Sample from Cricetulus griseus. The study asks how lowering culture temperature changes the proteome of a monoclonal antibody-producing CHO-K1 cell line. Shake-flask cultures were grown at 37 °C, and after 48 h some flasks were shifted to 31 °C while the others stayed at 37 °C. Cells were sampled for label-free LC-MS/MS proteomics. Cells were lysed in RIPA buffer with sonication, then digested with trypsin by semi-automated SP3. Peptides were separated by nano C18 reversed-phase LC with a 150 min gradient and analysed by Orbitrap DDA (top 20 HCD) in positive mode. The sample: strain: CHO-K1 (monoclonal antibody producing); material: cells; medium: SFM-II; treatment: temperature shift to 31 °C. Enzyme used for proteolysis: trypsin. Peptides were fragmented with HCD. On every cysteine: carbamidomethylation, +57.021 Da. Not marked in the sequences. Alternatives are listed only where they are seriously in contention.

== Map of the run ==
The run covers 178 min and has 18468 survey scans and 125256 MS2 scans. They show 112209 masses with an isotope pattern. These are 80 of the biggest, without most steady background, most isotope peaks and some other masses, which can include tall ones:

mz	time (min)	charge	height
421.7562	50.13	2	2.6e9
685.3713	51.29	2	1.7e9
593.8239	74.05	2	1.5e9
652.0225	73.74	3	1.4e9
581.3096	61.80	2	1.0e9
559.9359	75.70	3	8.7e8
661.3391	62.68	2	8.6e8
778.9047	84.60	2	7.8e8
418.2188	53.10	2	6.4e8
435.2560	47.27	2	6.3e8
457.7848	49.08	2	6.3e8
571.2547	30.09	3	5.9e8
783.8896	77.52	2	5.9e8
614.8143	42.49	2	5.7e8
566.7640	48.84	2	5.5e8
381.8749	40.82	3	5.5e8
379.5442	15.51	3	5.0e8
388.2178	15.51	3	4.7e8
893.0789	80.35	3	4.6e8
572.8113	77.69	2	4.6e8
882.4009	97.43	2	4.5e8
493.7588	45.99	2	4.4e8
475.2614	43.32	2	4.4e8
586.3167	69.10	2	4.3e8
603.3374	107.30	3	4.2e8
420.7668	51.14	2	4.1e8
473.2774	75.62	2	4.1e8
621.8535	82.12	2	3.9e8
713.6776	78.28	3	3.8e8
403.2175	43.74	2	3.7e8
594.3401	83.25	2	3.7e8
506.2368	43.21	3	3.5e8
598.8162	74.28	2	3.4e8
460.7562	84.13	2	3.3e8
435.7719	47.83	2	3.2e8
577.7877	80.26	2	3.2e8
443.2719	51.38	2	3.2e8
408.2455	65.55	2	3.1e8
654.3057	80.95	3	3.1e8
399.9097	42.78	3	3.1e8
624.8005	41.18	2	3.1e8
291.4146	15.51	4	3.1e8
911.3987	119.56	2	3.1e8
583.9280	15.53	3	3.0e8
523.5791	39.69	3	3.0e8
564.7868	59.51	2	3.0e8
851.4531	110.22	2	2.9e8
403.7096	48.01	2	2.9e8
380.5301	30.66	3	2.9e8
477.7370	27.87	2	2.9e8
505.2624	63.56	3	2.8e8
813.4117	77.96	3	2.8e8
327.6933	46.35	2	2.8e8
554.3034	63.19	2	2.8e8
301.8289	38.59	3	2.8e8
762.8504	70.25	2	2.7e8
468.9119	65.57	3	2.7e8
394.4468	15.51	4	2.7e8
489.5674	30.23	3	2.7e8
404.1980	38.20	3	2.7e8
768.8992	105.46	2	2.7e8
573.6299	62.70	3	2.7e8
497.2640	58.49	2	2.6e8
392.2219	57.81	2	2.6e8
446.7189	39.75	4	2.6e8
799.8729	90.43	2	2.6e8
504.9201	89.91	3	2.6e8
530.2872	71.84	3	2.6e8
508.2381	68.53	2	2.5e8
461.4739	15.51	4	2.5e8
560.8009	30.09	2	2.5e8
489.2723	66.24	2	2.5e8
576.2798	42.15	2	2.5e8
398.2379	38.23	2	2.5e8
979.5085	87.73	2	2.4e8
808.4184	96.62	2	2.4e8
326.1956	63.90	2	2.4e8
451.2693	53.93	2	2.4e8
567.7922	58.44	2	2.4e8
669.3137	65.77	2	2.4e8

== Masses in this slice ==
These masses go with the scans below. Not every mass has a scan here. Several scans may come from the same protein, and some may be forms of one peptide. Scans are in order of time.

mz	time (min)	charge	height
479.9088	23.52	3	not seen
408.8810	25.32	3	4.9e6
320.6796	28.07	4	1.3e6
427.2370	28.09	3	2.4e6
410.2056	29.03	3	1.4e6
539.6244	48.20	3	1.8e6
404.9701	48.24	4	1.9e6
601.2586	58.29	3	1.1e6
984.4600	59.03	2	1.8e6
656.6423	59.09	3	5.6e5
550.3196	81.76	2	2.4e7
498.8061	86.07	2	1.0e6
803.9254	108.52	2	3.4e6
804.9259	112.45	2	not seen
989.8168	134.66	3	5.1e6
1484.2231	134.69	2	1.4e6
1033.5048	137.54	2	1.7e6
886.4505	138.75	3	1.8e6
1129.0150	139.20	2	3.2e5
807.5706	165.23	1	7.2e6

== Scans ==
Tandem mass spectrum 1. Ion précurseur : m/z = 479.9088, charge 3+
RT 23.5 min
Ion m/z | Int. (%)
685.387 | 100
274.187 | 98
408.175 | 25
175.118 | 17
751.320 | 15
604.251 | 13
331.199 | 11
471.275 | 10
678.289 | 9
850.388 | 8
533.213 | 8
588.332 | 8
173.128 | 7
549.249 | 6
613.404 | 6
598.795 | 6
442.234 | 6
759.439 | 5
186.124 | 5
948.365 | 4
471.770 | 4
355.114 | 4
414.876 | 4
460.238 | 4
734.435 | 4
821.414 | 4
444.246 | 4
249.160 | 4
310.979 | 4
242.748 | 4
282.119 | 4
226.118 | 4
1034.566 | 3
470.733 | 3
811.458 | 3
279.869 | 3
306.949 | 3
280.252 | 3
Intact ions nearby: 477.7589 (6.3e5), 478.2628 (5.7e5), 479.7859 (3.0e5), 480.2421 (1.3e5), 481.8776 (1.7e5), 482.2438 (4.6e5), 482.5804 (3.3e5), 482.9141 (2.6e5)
Assignments: 331.20 -> y_3, 460.24 -> y_4, 588.33 -> y_5, 1034.57 -> y_9, 533.21 -> b_4, 604.25 -> b_5, 751.32 -> b_6, 850.39 -> b_7, 442.23 -> y_4-18, 444.25 -> y_8-18^2+
Peptide call: RCSEAFVKEPSK, confident, 99%

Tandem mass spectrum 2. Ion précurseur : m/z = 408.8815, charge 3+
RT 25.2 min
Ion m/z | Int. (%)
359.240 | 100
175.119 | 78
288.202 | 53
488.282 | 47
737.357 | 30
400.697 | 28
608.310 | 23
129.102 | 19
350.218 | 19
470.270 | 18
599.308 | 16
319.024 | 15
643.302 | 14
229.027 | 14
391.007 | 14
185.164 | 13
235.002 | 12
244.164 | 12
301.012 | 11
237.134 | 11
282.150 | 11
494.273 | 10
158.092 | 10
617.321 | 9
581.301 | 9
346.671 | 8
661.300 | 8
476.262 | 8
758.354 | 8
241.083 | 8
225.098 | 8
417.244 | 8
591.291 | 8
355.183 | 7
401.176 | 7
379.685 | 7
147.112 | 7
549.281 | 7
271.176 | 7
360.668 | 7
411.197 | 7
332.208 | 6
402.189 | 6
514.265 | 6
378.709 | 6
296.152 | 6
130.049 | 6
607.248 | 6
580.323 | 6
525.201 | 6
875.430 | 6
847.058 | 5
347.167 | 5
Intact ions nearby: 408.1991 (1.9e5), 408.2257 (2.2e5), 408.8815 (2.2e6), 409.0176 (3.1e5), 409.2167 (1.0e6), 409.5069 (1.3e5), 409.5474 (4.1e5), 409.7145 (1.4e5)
Assignments: 175.12 -> y_1, 288.20 -> y_2, 359.24 -> y_3, 488.28 -> y_4, 617.32 -> y_5, 350.22 -> b_3, 494.27 -> b_5, 608.31 -> b_6, 737.36 -> b_7, 158.09 -> y_1-17, 271.18 -> y_2-17, 470.27 -> y_4-18, 599.31 -> y_5-18, 332.21 -> b_3-18, 476.26 -> b_5-18, 591.29 -> b_6-17, 360.67 -> b_7-17^2+, 185.16 -> a_2, 580.32 -> a_6, 225.10 -> HS internal, 237.13 -> VH internal
Peptide call: LVHSGNEEALR, confident, 99%

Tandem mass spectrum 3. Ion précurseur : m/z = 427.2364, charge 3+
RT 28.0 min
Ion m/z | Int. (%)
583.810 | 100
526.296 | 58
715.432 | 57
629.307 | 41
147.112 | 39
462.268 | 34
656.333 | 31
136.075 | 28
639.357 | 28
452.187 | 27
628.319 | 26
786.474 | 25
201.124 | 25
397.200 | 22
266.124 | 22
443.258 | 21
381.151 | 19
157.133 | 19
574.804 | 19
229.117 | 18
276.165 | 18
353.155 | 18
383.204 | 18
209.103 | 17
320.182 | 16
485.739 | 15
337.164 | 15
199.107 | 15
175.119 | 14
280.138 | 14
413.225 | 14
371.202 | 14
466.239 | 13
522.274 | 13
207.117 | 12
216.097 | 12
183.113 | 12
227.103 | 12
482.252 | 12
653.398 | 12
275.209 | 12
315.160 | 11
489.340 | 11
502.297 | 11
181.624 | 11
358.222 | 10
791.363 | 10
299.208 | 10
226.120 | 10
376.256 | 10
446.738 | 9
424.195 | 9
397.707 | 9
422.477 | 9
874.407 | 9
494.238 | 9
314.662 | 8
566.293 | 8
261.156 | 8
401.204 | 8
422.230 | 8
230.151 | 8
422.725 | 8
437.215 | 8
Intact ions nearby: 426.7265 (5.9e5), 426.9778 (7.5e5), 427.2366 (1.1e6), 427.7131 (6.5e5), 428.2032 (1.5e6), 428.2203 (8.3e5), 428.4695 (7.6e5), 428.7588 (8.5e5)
Assignments: 147.11 -> y_1, 275.21 -> y_2, 376.26 -> y_3, 489.34 -> y_4, 715.43 -> y_6, 358.22 -> y_6^2+, 786.47 -> y_7, 462.27 -> y_8^2+, 526.30 -> y_10^2+, 583.81 -> y_11^2+, 229.12 -> b_2, 494.24 -> b_5, 791.36 -> b_8, 574.80 -> y_11-18^2+, 201.12 -> a_2, 466.24 -> a_5, 266.12 -> GAH internal, 280.14 -> AHA internal, 337.16 -> GAHA internal, 381.15 -> DGAH internal
Peptide call: LDGAHAPELTKK, confident, 99%

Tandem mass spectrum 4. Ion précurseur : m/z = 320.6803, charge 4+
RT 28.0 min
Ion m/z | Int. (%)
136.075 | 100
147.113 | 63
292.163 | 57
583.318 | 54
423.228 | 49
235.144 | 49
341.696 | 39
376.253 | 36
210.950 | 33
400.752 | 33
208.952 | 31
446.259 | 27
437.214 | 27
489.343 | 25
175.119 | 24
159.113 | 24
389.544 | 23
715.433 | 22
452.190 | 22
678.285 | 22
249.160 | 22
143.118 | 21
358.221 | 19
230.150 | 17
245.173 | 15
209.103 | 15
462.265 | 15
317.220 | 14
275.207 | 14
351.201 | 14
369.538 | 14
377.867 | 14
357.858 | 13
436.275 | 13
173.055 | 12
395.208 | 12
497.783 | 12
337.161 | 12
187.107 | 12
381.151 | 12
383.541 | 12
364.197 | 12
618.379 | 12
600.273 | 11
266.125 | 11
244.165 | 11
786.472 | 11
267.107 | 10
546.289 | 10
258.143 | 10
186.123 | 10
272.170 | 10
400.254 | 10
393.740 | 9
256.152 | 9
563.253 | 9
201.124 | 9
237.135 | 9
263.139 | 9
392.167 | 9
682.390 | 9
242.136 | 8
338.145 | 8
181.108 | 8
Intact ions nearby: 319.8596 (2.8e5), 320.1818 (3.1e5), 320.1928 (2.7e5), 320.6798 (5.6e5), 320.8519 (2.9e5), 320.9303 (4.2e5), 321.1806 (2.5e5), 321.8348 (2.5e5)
Same neutral mass as scan 3, in a different charge state and at about the same time. The peaks in common include that scan's y_1, y_2, y_3, y_4, y_6, y_6^2+, y_7 and y_8^2+.
Assignments: 147.11 -> y_1, 275.21 -> y_2, 376.25 -> y_3, 489.34 -> y_4, 245.17 -> y_4^2+, 618.38 -> y_5, 715.43 -> y_6, 358.22 -> y_6^2+, 786.47 -> y_7, 393.74 -> y_7^2+, 462.27 -> y_8^2+, 497.78 -> y_9^2+, 351.20 -> y_10^3+, 389.54 -> y_11^3+, 201.12 -> a_2, 258.14 -> a_3, 266.13 -> GAH internal, 337.16 -> GAHA internal, 381.15 -> DGAH internal
Peptide call: LDGAHAPELTKK, confident, 99%
Likely also present: LYVHEAVK, 3+, precursor 320.18. Ions: 317.22 -> y_3, 446.26 -> y_4, 583.32 -> y_5, 682.39 -> y_6

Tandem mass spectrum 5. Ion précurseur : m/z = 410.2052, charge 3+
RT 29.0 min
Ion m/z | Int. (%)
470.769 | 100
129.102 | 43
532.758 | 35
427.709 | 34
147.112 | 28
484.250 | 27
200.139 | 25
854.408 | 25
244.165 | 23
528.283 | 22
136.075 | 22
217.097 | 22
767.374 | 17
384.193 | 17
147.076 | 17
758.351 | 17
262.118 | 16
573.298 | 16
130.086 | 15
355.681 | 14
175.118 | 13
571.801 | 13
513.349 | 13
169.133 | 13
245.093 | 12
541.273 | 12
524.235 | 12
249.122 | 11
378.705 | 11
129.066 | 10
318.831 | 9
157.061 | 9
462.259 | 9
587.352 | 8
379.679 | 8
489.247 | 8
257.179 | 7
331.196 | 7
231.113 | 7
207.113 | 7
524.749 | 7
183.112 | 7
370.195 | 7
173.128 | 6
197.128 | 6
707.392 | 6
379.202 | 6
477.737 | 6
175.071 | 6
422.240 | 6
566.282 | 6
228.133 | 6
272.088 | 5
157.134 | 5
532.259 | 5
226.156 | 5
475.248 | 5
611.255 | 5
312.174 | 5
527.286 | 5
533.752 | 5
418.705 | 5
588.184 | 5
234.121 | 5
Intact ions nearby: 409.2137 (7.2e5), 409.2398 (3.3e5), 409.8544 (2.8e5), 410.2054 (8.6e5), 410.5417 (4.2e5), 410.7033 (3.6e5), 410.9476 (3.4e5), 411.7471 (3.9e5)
Assignments: 147.11 -> y_1, 244.17 -> y_2, 331.20 -> y_3, 573.30 -> y_5, 355.68 -> y_6^2+, 767.37 -> y_7, 384.19 -> y_7^2+, 854.41 -> y_8, 427.71 -> y_8^2+, 484.25 -> y_9^2+, 541.27 -> y_10^2+, 262.12 -> b_2, 129.10 -> y_1-18, 130.09 -> y_1-17, 226.16 -> y_2-18, 418.71 -> y_8-18^2+, 475.25 -> y_9-18^2+, 245.09 -> b_2-17, 234.12 -> a_2
Peptide call: FNLSGHNQSPK, confident, 99%

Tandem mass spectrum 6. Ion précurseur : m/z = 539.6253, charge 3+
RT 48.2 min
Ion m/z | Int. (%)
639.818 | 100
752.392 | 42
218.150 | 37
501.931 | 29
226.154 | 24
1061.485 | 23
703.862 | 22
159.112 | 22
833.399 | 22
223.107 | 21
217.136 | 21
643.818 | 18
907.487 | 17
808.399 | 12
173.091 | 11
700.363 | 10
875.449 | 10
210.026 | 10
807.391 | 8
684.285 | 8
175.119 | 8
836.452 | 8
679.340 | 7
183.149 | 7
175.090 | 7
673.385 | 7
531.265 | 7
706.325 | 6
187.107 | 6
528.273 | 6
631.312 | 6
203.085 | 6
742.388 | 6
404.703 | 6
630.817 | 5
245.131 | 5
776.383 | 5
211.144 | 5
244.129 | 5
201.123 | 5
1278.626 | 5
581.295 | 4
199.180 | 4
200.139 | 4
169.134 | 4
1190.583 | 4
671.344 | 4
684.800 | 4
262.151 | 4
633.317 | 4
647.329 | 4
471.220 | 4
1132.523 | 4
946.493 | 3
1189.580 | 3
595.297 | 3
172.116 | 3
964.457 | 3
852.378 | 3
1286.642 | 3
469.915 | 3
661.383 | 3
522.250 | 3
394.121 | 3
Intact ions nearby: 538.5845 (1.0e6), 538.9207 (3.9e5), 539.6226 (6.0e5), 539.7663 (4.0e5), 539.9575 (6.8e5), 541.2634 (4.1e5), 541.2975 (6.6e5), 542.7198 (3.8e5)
Assignments: 218.15 -> y_2, 581.30 -> y_5, 1278.63 -> y_11, 639.82 -> y_11^2+, 703.86 -> y_12^2+, 752.39 -> y_13^2+, 501.93 -> y_13^3+, 211.14 -> b_2, 700.36 -> b_12^2+, 200.14 -> y_2-18, 201.12 -> y_2-17, 630.82 -> y_11-18^2+, 183.15 -> a_2
Peptide call: IPKPSRDELFTDAK, fairly confident, 90%
Likely also present: TAAYVNAIEK, 2+, precursor 540.29. Ions: 173.09 -> b_2, 244.13 -> b_3, 673.39 -> y_6, 836.45 -> y_7, 907.49 -> y_8

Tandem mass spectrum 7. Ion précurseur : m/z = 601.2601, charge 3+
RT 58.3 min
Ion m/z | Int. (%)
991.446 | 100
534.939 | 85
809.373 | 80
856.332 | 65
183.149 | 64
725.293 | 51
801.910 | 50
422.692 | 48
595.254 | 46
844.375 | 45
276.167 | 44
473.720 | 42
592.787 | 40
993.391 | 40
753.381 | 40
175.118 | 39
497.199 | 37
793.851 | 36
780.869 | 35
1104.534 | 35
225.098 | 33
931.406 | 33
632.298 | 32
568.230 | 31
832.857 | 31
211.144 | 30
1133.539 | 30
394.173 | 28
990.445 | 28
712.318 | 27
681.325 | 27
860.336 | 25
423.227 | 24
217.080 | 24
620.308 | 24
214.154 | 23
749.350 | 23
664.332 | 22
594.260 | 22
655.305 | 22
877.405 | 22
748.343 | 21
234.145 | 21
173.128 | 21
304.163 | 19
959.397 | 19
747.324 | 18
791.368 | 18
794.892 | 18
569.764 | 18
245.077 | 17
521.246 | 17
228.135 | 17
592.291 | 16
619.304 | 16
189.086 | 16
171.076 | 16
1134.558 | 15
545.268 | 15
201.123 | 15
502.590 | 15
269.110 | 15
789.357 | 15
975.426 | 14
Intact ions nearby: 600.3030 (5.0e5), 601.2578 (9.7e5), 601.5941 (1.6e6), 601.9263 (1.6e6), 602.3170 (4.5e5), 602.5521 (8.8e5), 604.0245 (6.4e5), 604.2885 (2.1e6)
Assignments: 234.15 -> y_2, 394.17 -> y_3, 594.26 -> y_5, 725.29 -> y_6, 856.33 -> y_7, 993.39 -> y_8, 497.20 -> y_8^2+, 832.86 -> y_14^2+, 225.10 -> b_2, 568.23 -> b_5, 681.33 -> b_6, 809.37 -> b_7, 473.72 -> b_8^2+, 791.37 -> b_7-18, 595.25 -> precursor-18^3+
Peptide call: HSVDELQHMMAECSK, confident, 99%

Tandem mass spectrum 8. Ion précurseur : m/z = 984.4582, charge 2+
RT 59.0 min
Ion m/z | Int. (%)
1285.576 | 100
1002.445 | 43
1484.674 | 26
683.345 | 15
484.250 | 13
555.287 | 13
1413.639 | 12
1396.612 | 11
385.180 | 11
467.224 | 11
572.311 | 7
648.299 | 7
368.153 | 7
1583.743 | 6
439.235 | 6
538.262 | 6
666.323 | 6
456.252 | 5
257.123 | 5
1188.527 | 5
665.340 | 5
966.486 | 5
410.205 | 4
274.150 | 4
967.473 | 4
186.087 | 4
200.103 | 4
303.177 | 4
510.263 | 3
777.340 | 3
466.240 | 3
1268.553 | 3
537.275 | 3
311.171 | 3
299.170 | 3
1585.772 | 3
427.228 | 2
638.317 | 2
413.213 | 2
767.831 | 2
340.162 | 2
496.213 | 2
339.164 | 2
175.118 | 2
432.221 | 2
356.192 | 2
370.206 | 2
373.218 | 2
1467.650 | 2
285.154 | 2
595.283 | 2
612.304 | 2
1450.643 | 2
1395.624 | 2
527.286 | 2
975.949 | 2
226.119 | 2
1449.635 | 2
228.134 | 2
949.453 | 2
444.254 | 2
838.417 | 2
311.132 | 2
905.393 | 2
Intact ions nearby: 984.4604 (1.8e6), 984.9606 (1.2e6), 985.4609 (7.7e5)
Assignments: 175.12 -> y_1, 303.18 -> y_2, 432.22 -> y_3, 648.30 -> y_5, 777.34 -> y_6, 905.39 -> y_7, 1002.45 -> y_8, 1188.53 -> y_9, 1285.58 -> y_10, 1413.64 -> y_11, 1484.67 -> y_12, 1583.74 -> y_13, 200.10 -> b_3, 257.12 -> b_4, 385.18 -> b_5, 484.25 -> b_6, 555.29 -> b_7, 683.35 -> b_8, 966.49 -> b_10, 1268.55 -> y_10-17, 1395.62 -> y_11-18, 1396.61 -> y_11-17, 1467.65 -> y_12-17, 368.15 -> b_5-17, 466.24 -> b_6-18, 467.22 -> b_6-17, 537.28 -> b_7-18, 538.26 -> b_7-17, 665.34 -> b_8-18, 666.32 -> b_8-17, 949.45 -> b_10-17, 456.25 -> a_6, 975.95 -> precursor-17^2+, 186.09 -> GQ internal, 226.12 -> QP internal, 228.13 -> QV internal, 285.15 -> GQV internal, 299.17 -> QVA internal, 356.19 -> AGQV internal, 427.23 -> QVAQ internal
Peptide call: AGAGQVAQPWPQESEEQR, confident, 99%

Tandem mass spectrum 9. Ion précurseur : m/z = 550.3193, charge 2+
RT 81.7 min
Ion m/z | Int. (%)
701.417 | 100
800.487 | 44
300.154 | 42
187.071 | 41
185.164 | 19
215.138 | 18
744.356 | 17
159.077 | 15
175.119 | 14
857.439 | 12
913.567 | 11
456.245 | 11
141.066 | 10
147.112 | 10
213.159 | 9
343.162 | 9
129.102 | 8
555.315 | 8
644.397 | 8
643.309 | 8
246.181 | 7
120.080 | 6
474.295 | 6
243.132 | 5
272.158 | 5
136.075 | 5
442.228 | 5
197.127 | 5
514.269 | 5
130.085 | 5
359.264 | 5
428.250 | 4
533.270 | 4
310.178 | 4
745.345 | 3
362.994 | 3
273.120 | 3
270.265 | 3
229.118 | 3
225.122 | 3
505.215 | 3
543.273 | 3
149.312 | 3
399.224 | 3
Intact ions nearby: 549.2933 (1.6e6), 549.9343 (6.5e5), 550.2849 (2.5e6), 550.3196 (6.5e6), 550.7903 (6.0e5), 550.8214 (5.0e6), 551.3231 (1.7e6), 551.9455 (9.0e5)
Assignments: 147.11 -> y_1, 246.18 -> y_2, 359.26 -> y_3, 474.30 -> y_4, 644.40 -> y_6, 701.42 -> y_7, 800.49 -> y_8, 913.57 -> y_9, 187.07 -> b_2, 300.15 -> b_3, 399.22 -> b_4, 456.25 -> b_5, 129.10 -> y_1-18, 130.09 -> y_1-17, 159.08 -> a_2, 272.16 -> a_3, 428.25 -> a_5, 185.16 -> LV-28 internal, 213.16 -> LV internal, 229.12 -> LD internal, 343.16 -> GGLD internal
Peptide call: GELVGGLDIVK, confident, 99%
Likely also present: ELLTEFGYK, 2+, precursor 550.29. Ions: 243.13 -> b_2, 310.18 -> y_2, 514.27 -> y_4, 643.31 -> y_5, 744.36 -> y_6, 857.44 -> y_7

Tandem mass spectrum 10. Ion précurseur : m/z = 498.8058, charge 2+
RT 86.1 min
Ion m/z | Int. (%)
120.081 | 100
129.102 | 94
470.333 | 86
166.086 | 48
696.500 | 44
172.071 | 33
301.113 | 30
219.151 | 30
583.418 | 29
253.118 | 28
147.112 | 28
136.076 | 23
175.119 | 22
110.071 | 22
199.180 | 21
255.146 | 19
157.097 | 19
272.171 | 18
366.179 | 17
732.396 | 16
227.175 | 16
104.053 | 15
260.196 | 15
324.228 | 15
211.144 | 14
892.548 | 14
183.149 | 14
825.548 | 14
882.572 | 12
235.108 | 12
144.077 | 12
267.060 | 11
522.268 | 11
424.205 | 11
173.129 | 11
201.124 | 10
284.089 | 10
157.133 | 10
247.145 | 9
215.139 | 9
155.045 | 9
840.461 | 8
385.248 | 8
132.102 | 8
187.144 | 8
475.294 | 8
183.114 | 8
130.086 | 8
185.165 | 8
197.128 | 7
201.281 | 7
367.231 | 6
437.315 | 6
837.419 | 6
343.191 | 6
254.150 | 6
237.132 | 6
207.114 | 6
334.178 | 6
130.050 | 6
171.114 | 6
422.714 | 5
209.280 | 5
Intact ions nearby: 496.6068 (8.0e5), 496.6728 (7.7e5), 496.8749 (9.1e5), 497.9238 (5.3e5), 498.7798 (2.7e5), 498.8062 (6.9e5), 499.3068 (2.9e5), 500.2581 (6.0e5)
Assignments: 147.11 -> y_1, 260.20 -> y_2, 470.33 -> y_4, 583.42 -> y_5, 696.50 -> y_6, 825.55 -> y_7, 882.57 -> y_8, 172.07 -> b_2, 301.11 -> b_3, 129.10 -> y_1-18, 130.09 -> y_1-17, 155.05 -> b_2-17, 284.09 -> b_3-17, 144.08 -> a_2, 324.23 -> LLP internal
Peptide call: NGELLPILK, confident, 99%

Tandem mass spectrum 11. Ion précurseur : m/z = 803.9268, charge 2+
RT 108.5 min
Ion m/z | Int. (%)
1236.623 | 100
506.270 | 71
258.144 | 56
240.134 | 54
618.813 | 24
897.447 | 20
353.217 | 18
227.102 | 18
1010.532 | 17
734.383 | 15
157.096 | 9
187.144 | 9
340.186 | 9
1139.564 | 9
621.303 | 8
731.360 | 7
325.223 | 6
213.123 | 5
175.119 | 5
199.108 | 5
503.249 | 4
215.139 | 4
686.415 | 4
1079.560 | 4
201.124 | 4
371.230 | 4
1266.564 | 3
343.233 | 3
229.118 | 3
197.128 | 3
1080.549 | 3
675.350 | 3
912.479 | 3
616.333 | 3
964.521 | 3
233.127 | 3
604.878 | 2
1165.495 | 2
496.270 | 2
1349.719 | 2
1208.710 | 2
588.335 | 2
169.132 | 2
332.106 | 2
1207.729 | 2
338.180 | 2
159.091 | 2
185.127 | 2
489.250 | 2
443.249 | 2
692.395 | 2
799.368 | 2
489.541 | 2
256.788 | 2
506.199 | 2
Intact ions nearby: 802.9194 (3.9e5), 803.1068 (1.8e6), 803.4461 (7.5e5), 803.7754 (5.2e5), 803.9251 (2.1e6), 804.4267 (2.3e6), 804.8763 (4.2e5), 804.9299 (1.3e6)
Assignments: 175.12 -> y_1, 338.18 -> y_2, 506.27 -> y_4, 621.30 -> y_5, 734.38 -> y_6, 897.45 -> y_7, 1010.53 -> y_8, 1139.56 -> y_9, 1236.62 -> y_10, 618.81 -> y_10^2+, 1349.72 -> y_11, 675.35 -> y_11^2+, 157.10 -> b_2, 258.14 -> b_3, 371.23 -> b_4, 489.25 -> y_4-17, 240.13 -> b_3-18, 353.22 -> b_4-18, 692.40 -> b_7-18, 343.23 -> a_4, 187.14 -> TL-28 internal, 197.13 -> TL-18 internal, 199.11 -> PE-28 internal, 201.12 -> VT internal, 215.14 -> TL internal, 227.10 -> PE internal, 229.12 -> LD internal, 340.19 -> LPE internal, 503.25 -> PELY internal, 616.33 -> PELYL internal, 731.36 -> PELYLD internal
Peptide call: GVTLPELYLDPAYR, confident, 99%

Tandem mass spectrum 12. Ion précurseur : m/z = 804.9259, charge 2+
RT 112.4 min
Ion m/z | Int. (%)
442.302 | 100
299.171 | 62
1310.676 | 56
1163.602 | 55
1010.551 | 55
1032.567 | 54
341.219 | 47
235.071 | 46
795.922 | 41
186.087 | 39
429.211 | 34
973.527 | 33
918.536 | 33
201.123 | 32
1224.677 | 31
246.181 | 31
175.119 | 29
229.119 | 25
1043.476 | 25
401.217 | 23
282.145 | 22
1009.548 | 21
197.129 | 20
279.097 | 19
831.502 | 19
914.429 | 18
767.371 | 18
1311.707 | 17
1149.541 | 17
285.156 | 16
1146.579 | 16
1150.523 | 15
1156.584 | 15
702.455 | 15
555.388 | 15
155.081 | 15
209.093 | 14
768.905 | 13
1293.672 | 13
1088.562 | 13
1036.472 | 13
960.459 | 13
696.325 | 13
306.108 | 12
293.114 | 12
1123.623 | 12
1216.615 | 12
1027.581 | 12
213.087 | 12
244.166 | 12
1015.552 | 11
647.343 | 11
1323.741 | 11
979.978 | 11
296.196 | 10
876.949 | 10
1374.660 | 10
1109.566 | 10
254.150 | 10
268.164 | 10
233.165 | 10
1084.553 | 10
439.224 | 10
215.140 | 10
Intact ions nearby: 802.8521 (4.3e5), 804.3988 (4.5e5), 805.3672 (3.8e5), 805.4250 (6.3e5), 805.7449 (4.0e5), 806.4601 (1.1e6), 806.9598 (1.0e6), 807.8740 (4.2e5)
Assignments: 246.18 -> y_2, 442.30 -> y_4, 555.39 -> y_5, 702.46 -> y_6, 831.50 -> y_7, 918.54 -> y_8, 1032.57 -> y_9, 1163.60 -> y_10, 1310.68 -> y_11, 186.09 -> b_2, 299.17 -> b_3, 1015.55 -> y_9-17, 1146.58 -> y_10-17, 1293.67 -> y_11-17, 282.15 -> b_3-17, 429.21 -> b_4-17, 1149.54 -> b_10-18, 1150.52 -> b_10-17, 795.92 -> precursor-18^2+, 197.13 -> PV internal, 296.20 -> PVV internal
Peptide call: QGLFMNSEFLPVVK, confident, 99%

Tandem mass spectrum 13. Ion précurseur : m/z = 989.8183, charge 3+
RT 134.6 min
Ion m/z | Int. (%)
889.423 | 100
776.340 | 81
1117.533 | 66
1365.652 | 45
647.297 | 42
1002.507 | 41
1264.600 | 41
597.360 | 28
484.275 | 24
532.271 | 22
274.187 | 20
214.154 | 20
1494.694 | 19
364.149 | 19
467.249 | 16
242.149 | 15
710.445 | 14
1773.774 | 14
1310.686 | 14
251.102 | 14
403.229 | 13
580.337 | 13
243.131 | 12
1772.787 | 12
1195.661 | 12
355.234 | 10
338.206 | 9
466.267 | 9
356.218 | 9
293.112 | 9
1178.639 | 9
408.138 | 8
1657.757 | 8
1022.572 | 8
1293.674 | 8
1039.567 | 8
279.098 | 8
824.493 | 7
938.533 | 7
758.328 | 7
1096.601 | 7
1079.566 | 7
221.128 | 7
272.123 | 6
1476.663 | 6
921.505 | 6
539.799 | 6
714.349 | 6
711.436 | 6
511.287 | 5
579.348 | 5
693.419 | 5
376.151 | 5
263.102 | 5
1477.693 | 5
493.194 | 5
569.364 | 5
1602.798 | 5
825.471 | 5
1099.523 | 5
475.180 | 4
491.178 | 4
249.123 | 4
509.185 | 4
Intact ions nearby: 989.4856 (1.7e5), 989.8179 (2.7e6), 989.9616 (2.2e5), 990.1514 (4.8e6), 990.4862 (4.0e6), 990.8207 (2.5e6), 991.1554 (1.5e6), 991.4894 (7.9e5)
Assignments: 274.19 -> y_2, 403.23 -> y_3, 532.27 -> y_4, 647.30 -> y_5, 776.34 -> y_6, 889.42 -> y_7, 1002.51 -> y_8, 1117.53 -> y_9, 1264.60 -> y_10, 1365.65 -> y_11, 1494.69 -> y_12, 1657.76 -> y_13, 1772.79 -> y_14, 242.15 -> b_2, 355.23 -> b_3, 484.28 -> b_4, 597.36 -> b_5, 710.45 -> b_6, 824.49 -> b_7, 938.53 -> b_8, 1039.57 -> b_9, 1096.60 -> b_10, 1195.66 -> b_11, 1310.69 -> b_12, 1602.80 -> b_14, 758.33 -> y_6-18, 1099.52 -> y_9-18, 338.21 -> b_3-17, 466.27 -> b_4-18, 467.25 -> b_4-17, 579.35 -> b_5-18, 580.34 -> b_5-17, 693.42 -> b_6-17, 921.51 -> b_8-17, 1079.57 -> b_10-17, 1178.64 -> b_11-17, 1293.67 -> b_12-17, 214.15 -> a_2, 569.36 -> a_5, 221.13 -> TF-28 internal, 243.13 -> LE internal, 249.12 -> TF internal, 251.10 -> DY-28 internal, 263.10 -> FD internal, 272.12 -> GVD internal, 279.10 -> DY internal, 293.11 -> YE internal, 356.22 -> ILE internal, 364.15 -> TFD internal, 408.14 -> DYE internal, 493.19 -> ETFD internal, 509.19 -> DYET internal
Peptide call: QILEILNNTGVDYETFDILEDEEVR, confident, 99%

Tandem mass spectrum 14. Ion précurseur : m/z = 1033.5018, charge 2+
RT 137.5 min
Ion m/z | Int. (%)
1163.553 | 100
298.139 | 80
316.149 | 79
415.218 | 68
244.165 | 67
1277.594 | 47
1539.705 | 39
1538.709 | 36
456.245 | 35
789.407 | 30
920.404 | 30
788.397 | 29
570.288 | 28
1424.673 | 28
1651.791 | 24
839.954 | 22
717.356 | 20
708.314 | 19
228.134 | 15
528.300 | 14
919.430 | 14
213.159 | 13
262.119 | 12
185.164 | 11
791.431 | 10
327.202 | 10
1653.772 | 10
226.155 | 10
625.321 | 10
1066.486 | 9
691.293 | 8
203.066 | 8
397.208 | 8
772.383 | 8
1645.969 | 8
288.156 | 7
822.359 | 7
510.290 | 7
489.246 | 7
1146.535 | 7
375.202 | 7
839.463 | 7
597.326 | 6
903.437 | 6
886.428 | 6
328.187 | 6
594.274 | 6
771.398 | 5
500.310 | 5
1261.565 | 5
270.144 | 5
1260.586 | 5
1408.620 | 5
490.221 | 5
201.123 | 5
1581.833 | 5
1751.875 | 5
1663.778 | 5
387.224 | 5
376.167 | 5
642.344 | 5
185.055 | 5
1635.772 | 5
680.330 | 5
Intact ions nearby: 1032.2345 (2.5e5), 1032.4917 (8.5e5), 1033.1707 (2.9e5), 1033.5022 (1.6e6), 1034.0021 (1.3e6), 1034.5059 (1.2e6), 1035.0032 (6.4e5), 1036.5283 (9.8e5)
Assignments: 244.17 -> y_2, 456.25 -> y_4, 570.29 -> y_5, 717.36 -> y_6, 788.40 -> y_7, 919.43 -> y_8, 1163.55 -> y_10, 1277.59 -> y_11, 1424.67 -> y_12, 1538.71 -> y_13, 1651.79 -> y_14, 203.07 -> b_2, 316.15 -> b_3, 415.22 -> b_4, 528.30 -> b_5, 642.34 -> b_6, 789.41 -> b_7, 226.16 -> y_2-18, 1146.54 -> y_10-17, 185.06 -> b_2-18, 298.14 -> b_3-18, 397.21 -> b_4-18, 510.29 -> b_5-18, 625.32 -> b_6-17, 771.40 -> b_7-18, 772.38 -> b_7-17, 886.43 -> b_8-17, 288.16 -> a_3, 387.22 -> a_4, 500.31 -> a_5, 185.16 -> IV-28 internal, 201.12 -> SI internal, 213.16 -> IV internal, 228.13 -> LN internal, 262.12 -> NF internal, 327.20 -> VLN internal, 375.20 -> LNF internal, 376.17 -> PFM internal, 489.25 -> LNFN internal, 594.27 -> PFMAF internal, 708.31 -> PFMAFN internal, 1539.71 -> y_13 13C
Peptide call: DSIVLNFNPFMAFNPDPK, confident, 99%

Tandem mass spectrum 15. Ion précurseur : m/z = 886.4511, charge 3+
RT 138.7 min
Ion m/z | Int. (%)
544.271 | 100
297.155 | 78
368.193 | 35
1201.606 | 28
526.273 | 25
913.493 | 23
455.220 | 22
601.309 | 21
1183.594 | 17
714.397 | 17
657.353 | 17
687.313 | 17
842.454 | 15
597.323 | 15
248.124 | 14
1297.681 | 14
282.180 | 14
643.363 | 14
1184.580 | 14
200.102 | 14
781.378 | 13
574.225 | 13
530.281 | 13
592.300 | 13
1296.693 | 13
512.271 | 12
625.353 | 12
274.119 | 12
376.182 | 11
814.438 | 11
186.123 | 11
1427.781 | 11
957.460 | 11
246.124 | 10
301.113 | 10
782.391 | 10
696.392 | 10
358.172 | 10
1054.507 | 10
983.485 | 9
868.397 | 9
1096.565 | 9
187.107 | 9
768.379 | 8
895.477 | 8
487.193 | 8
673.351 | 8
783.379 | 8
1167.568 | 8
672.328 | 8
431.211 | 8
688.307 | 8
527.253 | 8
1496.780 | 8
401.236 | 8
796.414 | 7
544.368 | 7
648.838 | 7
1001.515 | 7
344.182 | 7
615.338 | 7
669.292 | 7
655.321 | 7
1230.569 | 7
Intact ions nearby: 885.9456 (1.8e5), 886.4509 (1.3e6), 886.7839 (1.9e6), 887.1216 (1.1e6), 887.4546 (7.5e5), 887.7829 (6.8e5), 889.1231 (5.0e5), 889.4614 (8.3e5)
Assignments: 248.12 -> y_3, 376.18 -> y_4, 544.27 -> y_6, 657.35 -> y_7, 957.46 -> y_10, 1230.57 -> y_12, 187.11 -> b_2, 401.24 -> b_4, 530.28 -> b_5, 643.36 -> b_6, 714.40 -> b_7, 842.45 -> b_8, 913.49 -> b_9, 1201.61 -> b_12, 1427.78 -> b_14, 358.17 -> y_4-18, 527.25 -> y_6-17, 282.18 -> b_3-18, 512.27 -> b_5-18, 625.35 -> b_6-18, 696.39 -> b_7-18, 895.48 -> b_9-18, 983.49 -> b_10-17, 1096.57 -> b_11-18, 1183.59 -> b_12-18, 1184.58 -> b_12-17, 1296.69 -> b_13-18, 1496.78 -> b_15-18, 200.10 -> AQ internal, 246.12 -> SW-28 internal, 274.12 -> SW internal, 297.16 -> PAQ internal, 301.11 -> GQD internal, 344.18 -> ITE internal, 368.19 -> PAQA internal, 431.21 -> SITE internal, 455.22 -> PAQAS internal, 487.19 -> WGQD internal
Peptide call: VSITELAQASNSLISWGQDLPAQASA, confident, 99%

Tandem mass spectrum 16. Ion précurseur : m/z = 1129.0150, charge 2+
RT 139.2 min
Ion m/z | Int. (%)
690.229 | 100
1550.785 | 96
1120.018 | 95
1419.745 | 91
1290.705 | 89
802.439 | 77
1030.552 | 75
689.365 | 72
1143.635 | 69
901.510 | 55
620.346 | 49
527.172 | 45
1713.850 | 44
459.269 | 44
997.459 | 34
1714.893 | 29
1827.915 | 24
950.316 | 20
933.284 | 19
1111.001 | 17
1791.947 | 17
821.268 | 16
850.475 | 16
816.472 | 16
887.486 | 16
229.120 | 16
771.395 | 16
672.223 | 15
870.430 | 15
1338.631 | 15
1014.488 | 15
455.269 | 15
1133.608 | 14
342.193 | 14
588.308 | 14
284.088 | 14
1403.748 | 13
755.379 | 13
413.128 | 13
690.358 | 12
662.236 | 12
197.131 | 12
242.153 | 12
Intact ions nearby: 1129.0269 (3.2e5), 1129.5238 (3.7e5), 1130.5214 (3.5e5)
Assignments: 459.27 -> y_4, 588.31 -> y_5, 802.44 -> y_7, 901.51 -> y_8, 1030.55 -> y_9, 1143.64 -> y_10, 1290.71 -> y_11, 1419.75 -> y_12, 1550.79 -> y_13, 1713.85 -> y_14, 284.09 -> b_3-17, 413.13 -> b_4-17, 527.17 -> b_5-17, 690.23 -> b_6-17, 821.27 -> b_7-17, 950.32 -> b_8-17, 1120.02 -> precursor-18^2+, 229.12 -> EV internal
Peptide call: QGDENYMEFLEVLTEGLNR, fairly confident, 90%

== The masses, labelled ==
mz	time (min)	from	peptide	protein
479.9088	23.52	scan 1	RCSEAFVKEPSK	Cpt2
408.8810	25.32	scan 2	LVHSGNEEALR	Cpt2
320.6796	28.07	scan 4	LDGAHAPELTKK	Glrx3
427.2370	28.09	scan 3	LDGAHAPELTKK	Glrx3
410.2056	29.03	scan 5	FNLSGHNQSPK	Anapc1
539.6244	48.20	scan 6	IPKPSRDELFTDAK	Cpt2
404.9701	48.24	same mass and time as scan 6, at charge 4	IPKPSRDELFTDAK	Cpt2
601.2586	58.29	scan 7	HSVDELQHMMAECSK	Cpt2
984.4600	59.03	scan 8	AGAGQVAQPWPQESEEQR	DDRGK domain-containing protein 1 (G3H437)
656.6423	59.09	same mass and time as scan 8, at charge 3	AGAGQVAQPWPQESEEQR	DDRGK domain-containing protein 1 (G3H437)
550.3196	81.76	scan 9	GELVGGLDIVK	Glrx3
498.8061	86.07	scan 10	NGELLPILK	Glrx3
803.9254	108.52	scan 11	GVTLPELYLDPAYR	Cpt2
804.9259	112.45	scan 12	QGLFMNSEFLPVVK	Anapc1
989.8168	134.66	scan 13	QILEILNNTGVDYETFDILEDEEVR	Glrx3
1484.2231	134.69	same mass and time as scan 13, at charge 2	QILEILNNTGVDYETFDILEDEEVR	Glrx3
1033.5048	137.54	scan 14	DSIVLNFNPFMAFNPDPK	Cpt2
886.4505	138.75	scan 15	VSITELAQASNSLISWGQDLPAQASA	DDRGK domain-containing protein 1 (G3H437)
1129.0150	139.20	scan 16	QGDENYMEFLEVLTEGLNR	Slc12a7
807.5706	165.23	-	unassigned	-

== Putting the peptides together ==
- Scans 1, 2, 6, 7, 11 and 14: 6 peptides of Carnitine O-palmitoyltransferase 2, mitochondrial (Cpt2, G3GTN3). These scans cover residues 126-143, 227-240, 307-317, 512-538 and 568-581 of its 659 residues.
- Scans 3, 4, 9, 10 and 13: 4 peptides of Glutaredoxin-3 (Glrx3, A0A8C2MFP7). These scans cover residues 102-113, 268-292, 311-321 and 326-334 of its 337 residues.
- Scans 5 and 12: 2 peptides of Anaphase-promoting complex subunit 1 (Anapc1, A0A8C2N0R8). These scans cover residues 369-379 and 1836-1849 of its 1944 residues.
- Scans 8 and 15: 2 peptides of DDRGK domain-containing protein 1 (I79_005032, G3H437). These scans cover residues 43-60 and 320-345 of its 345 residues.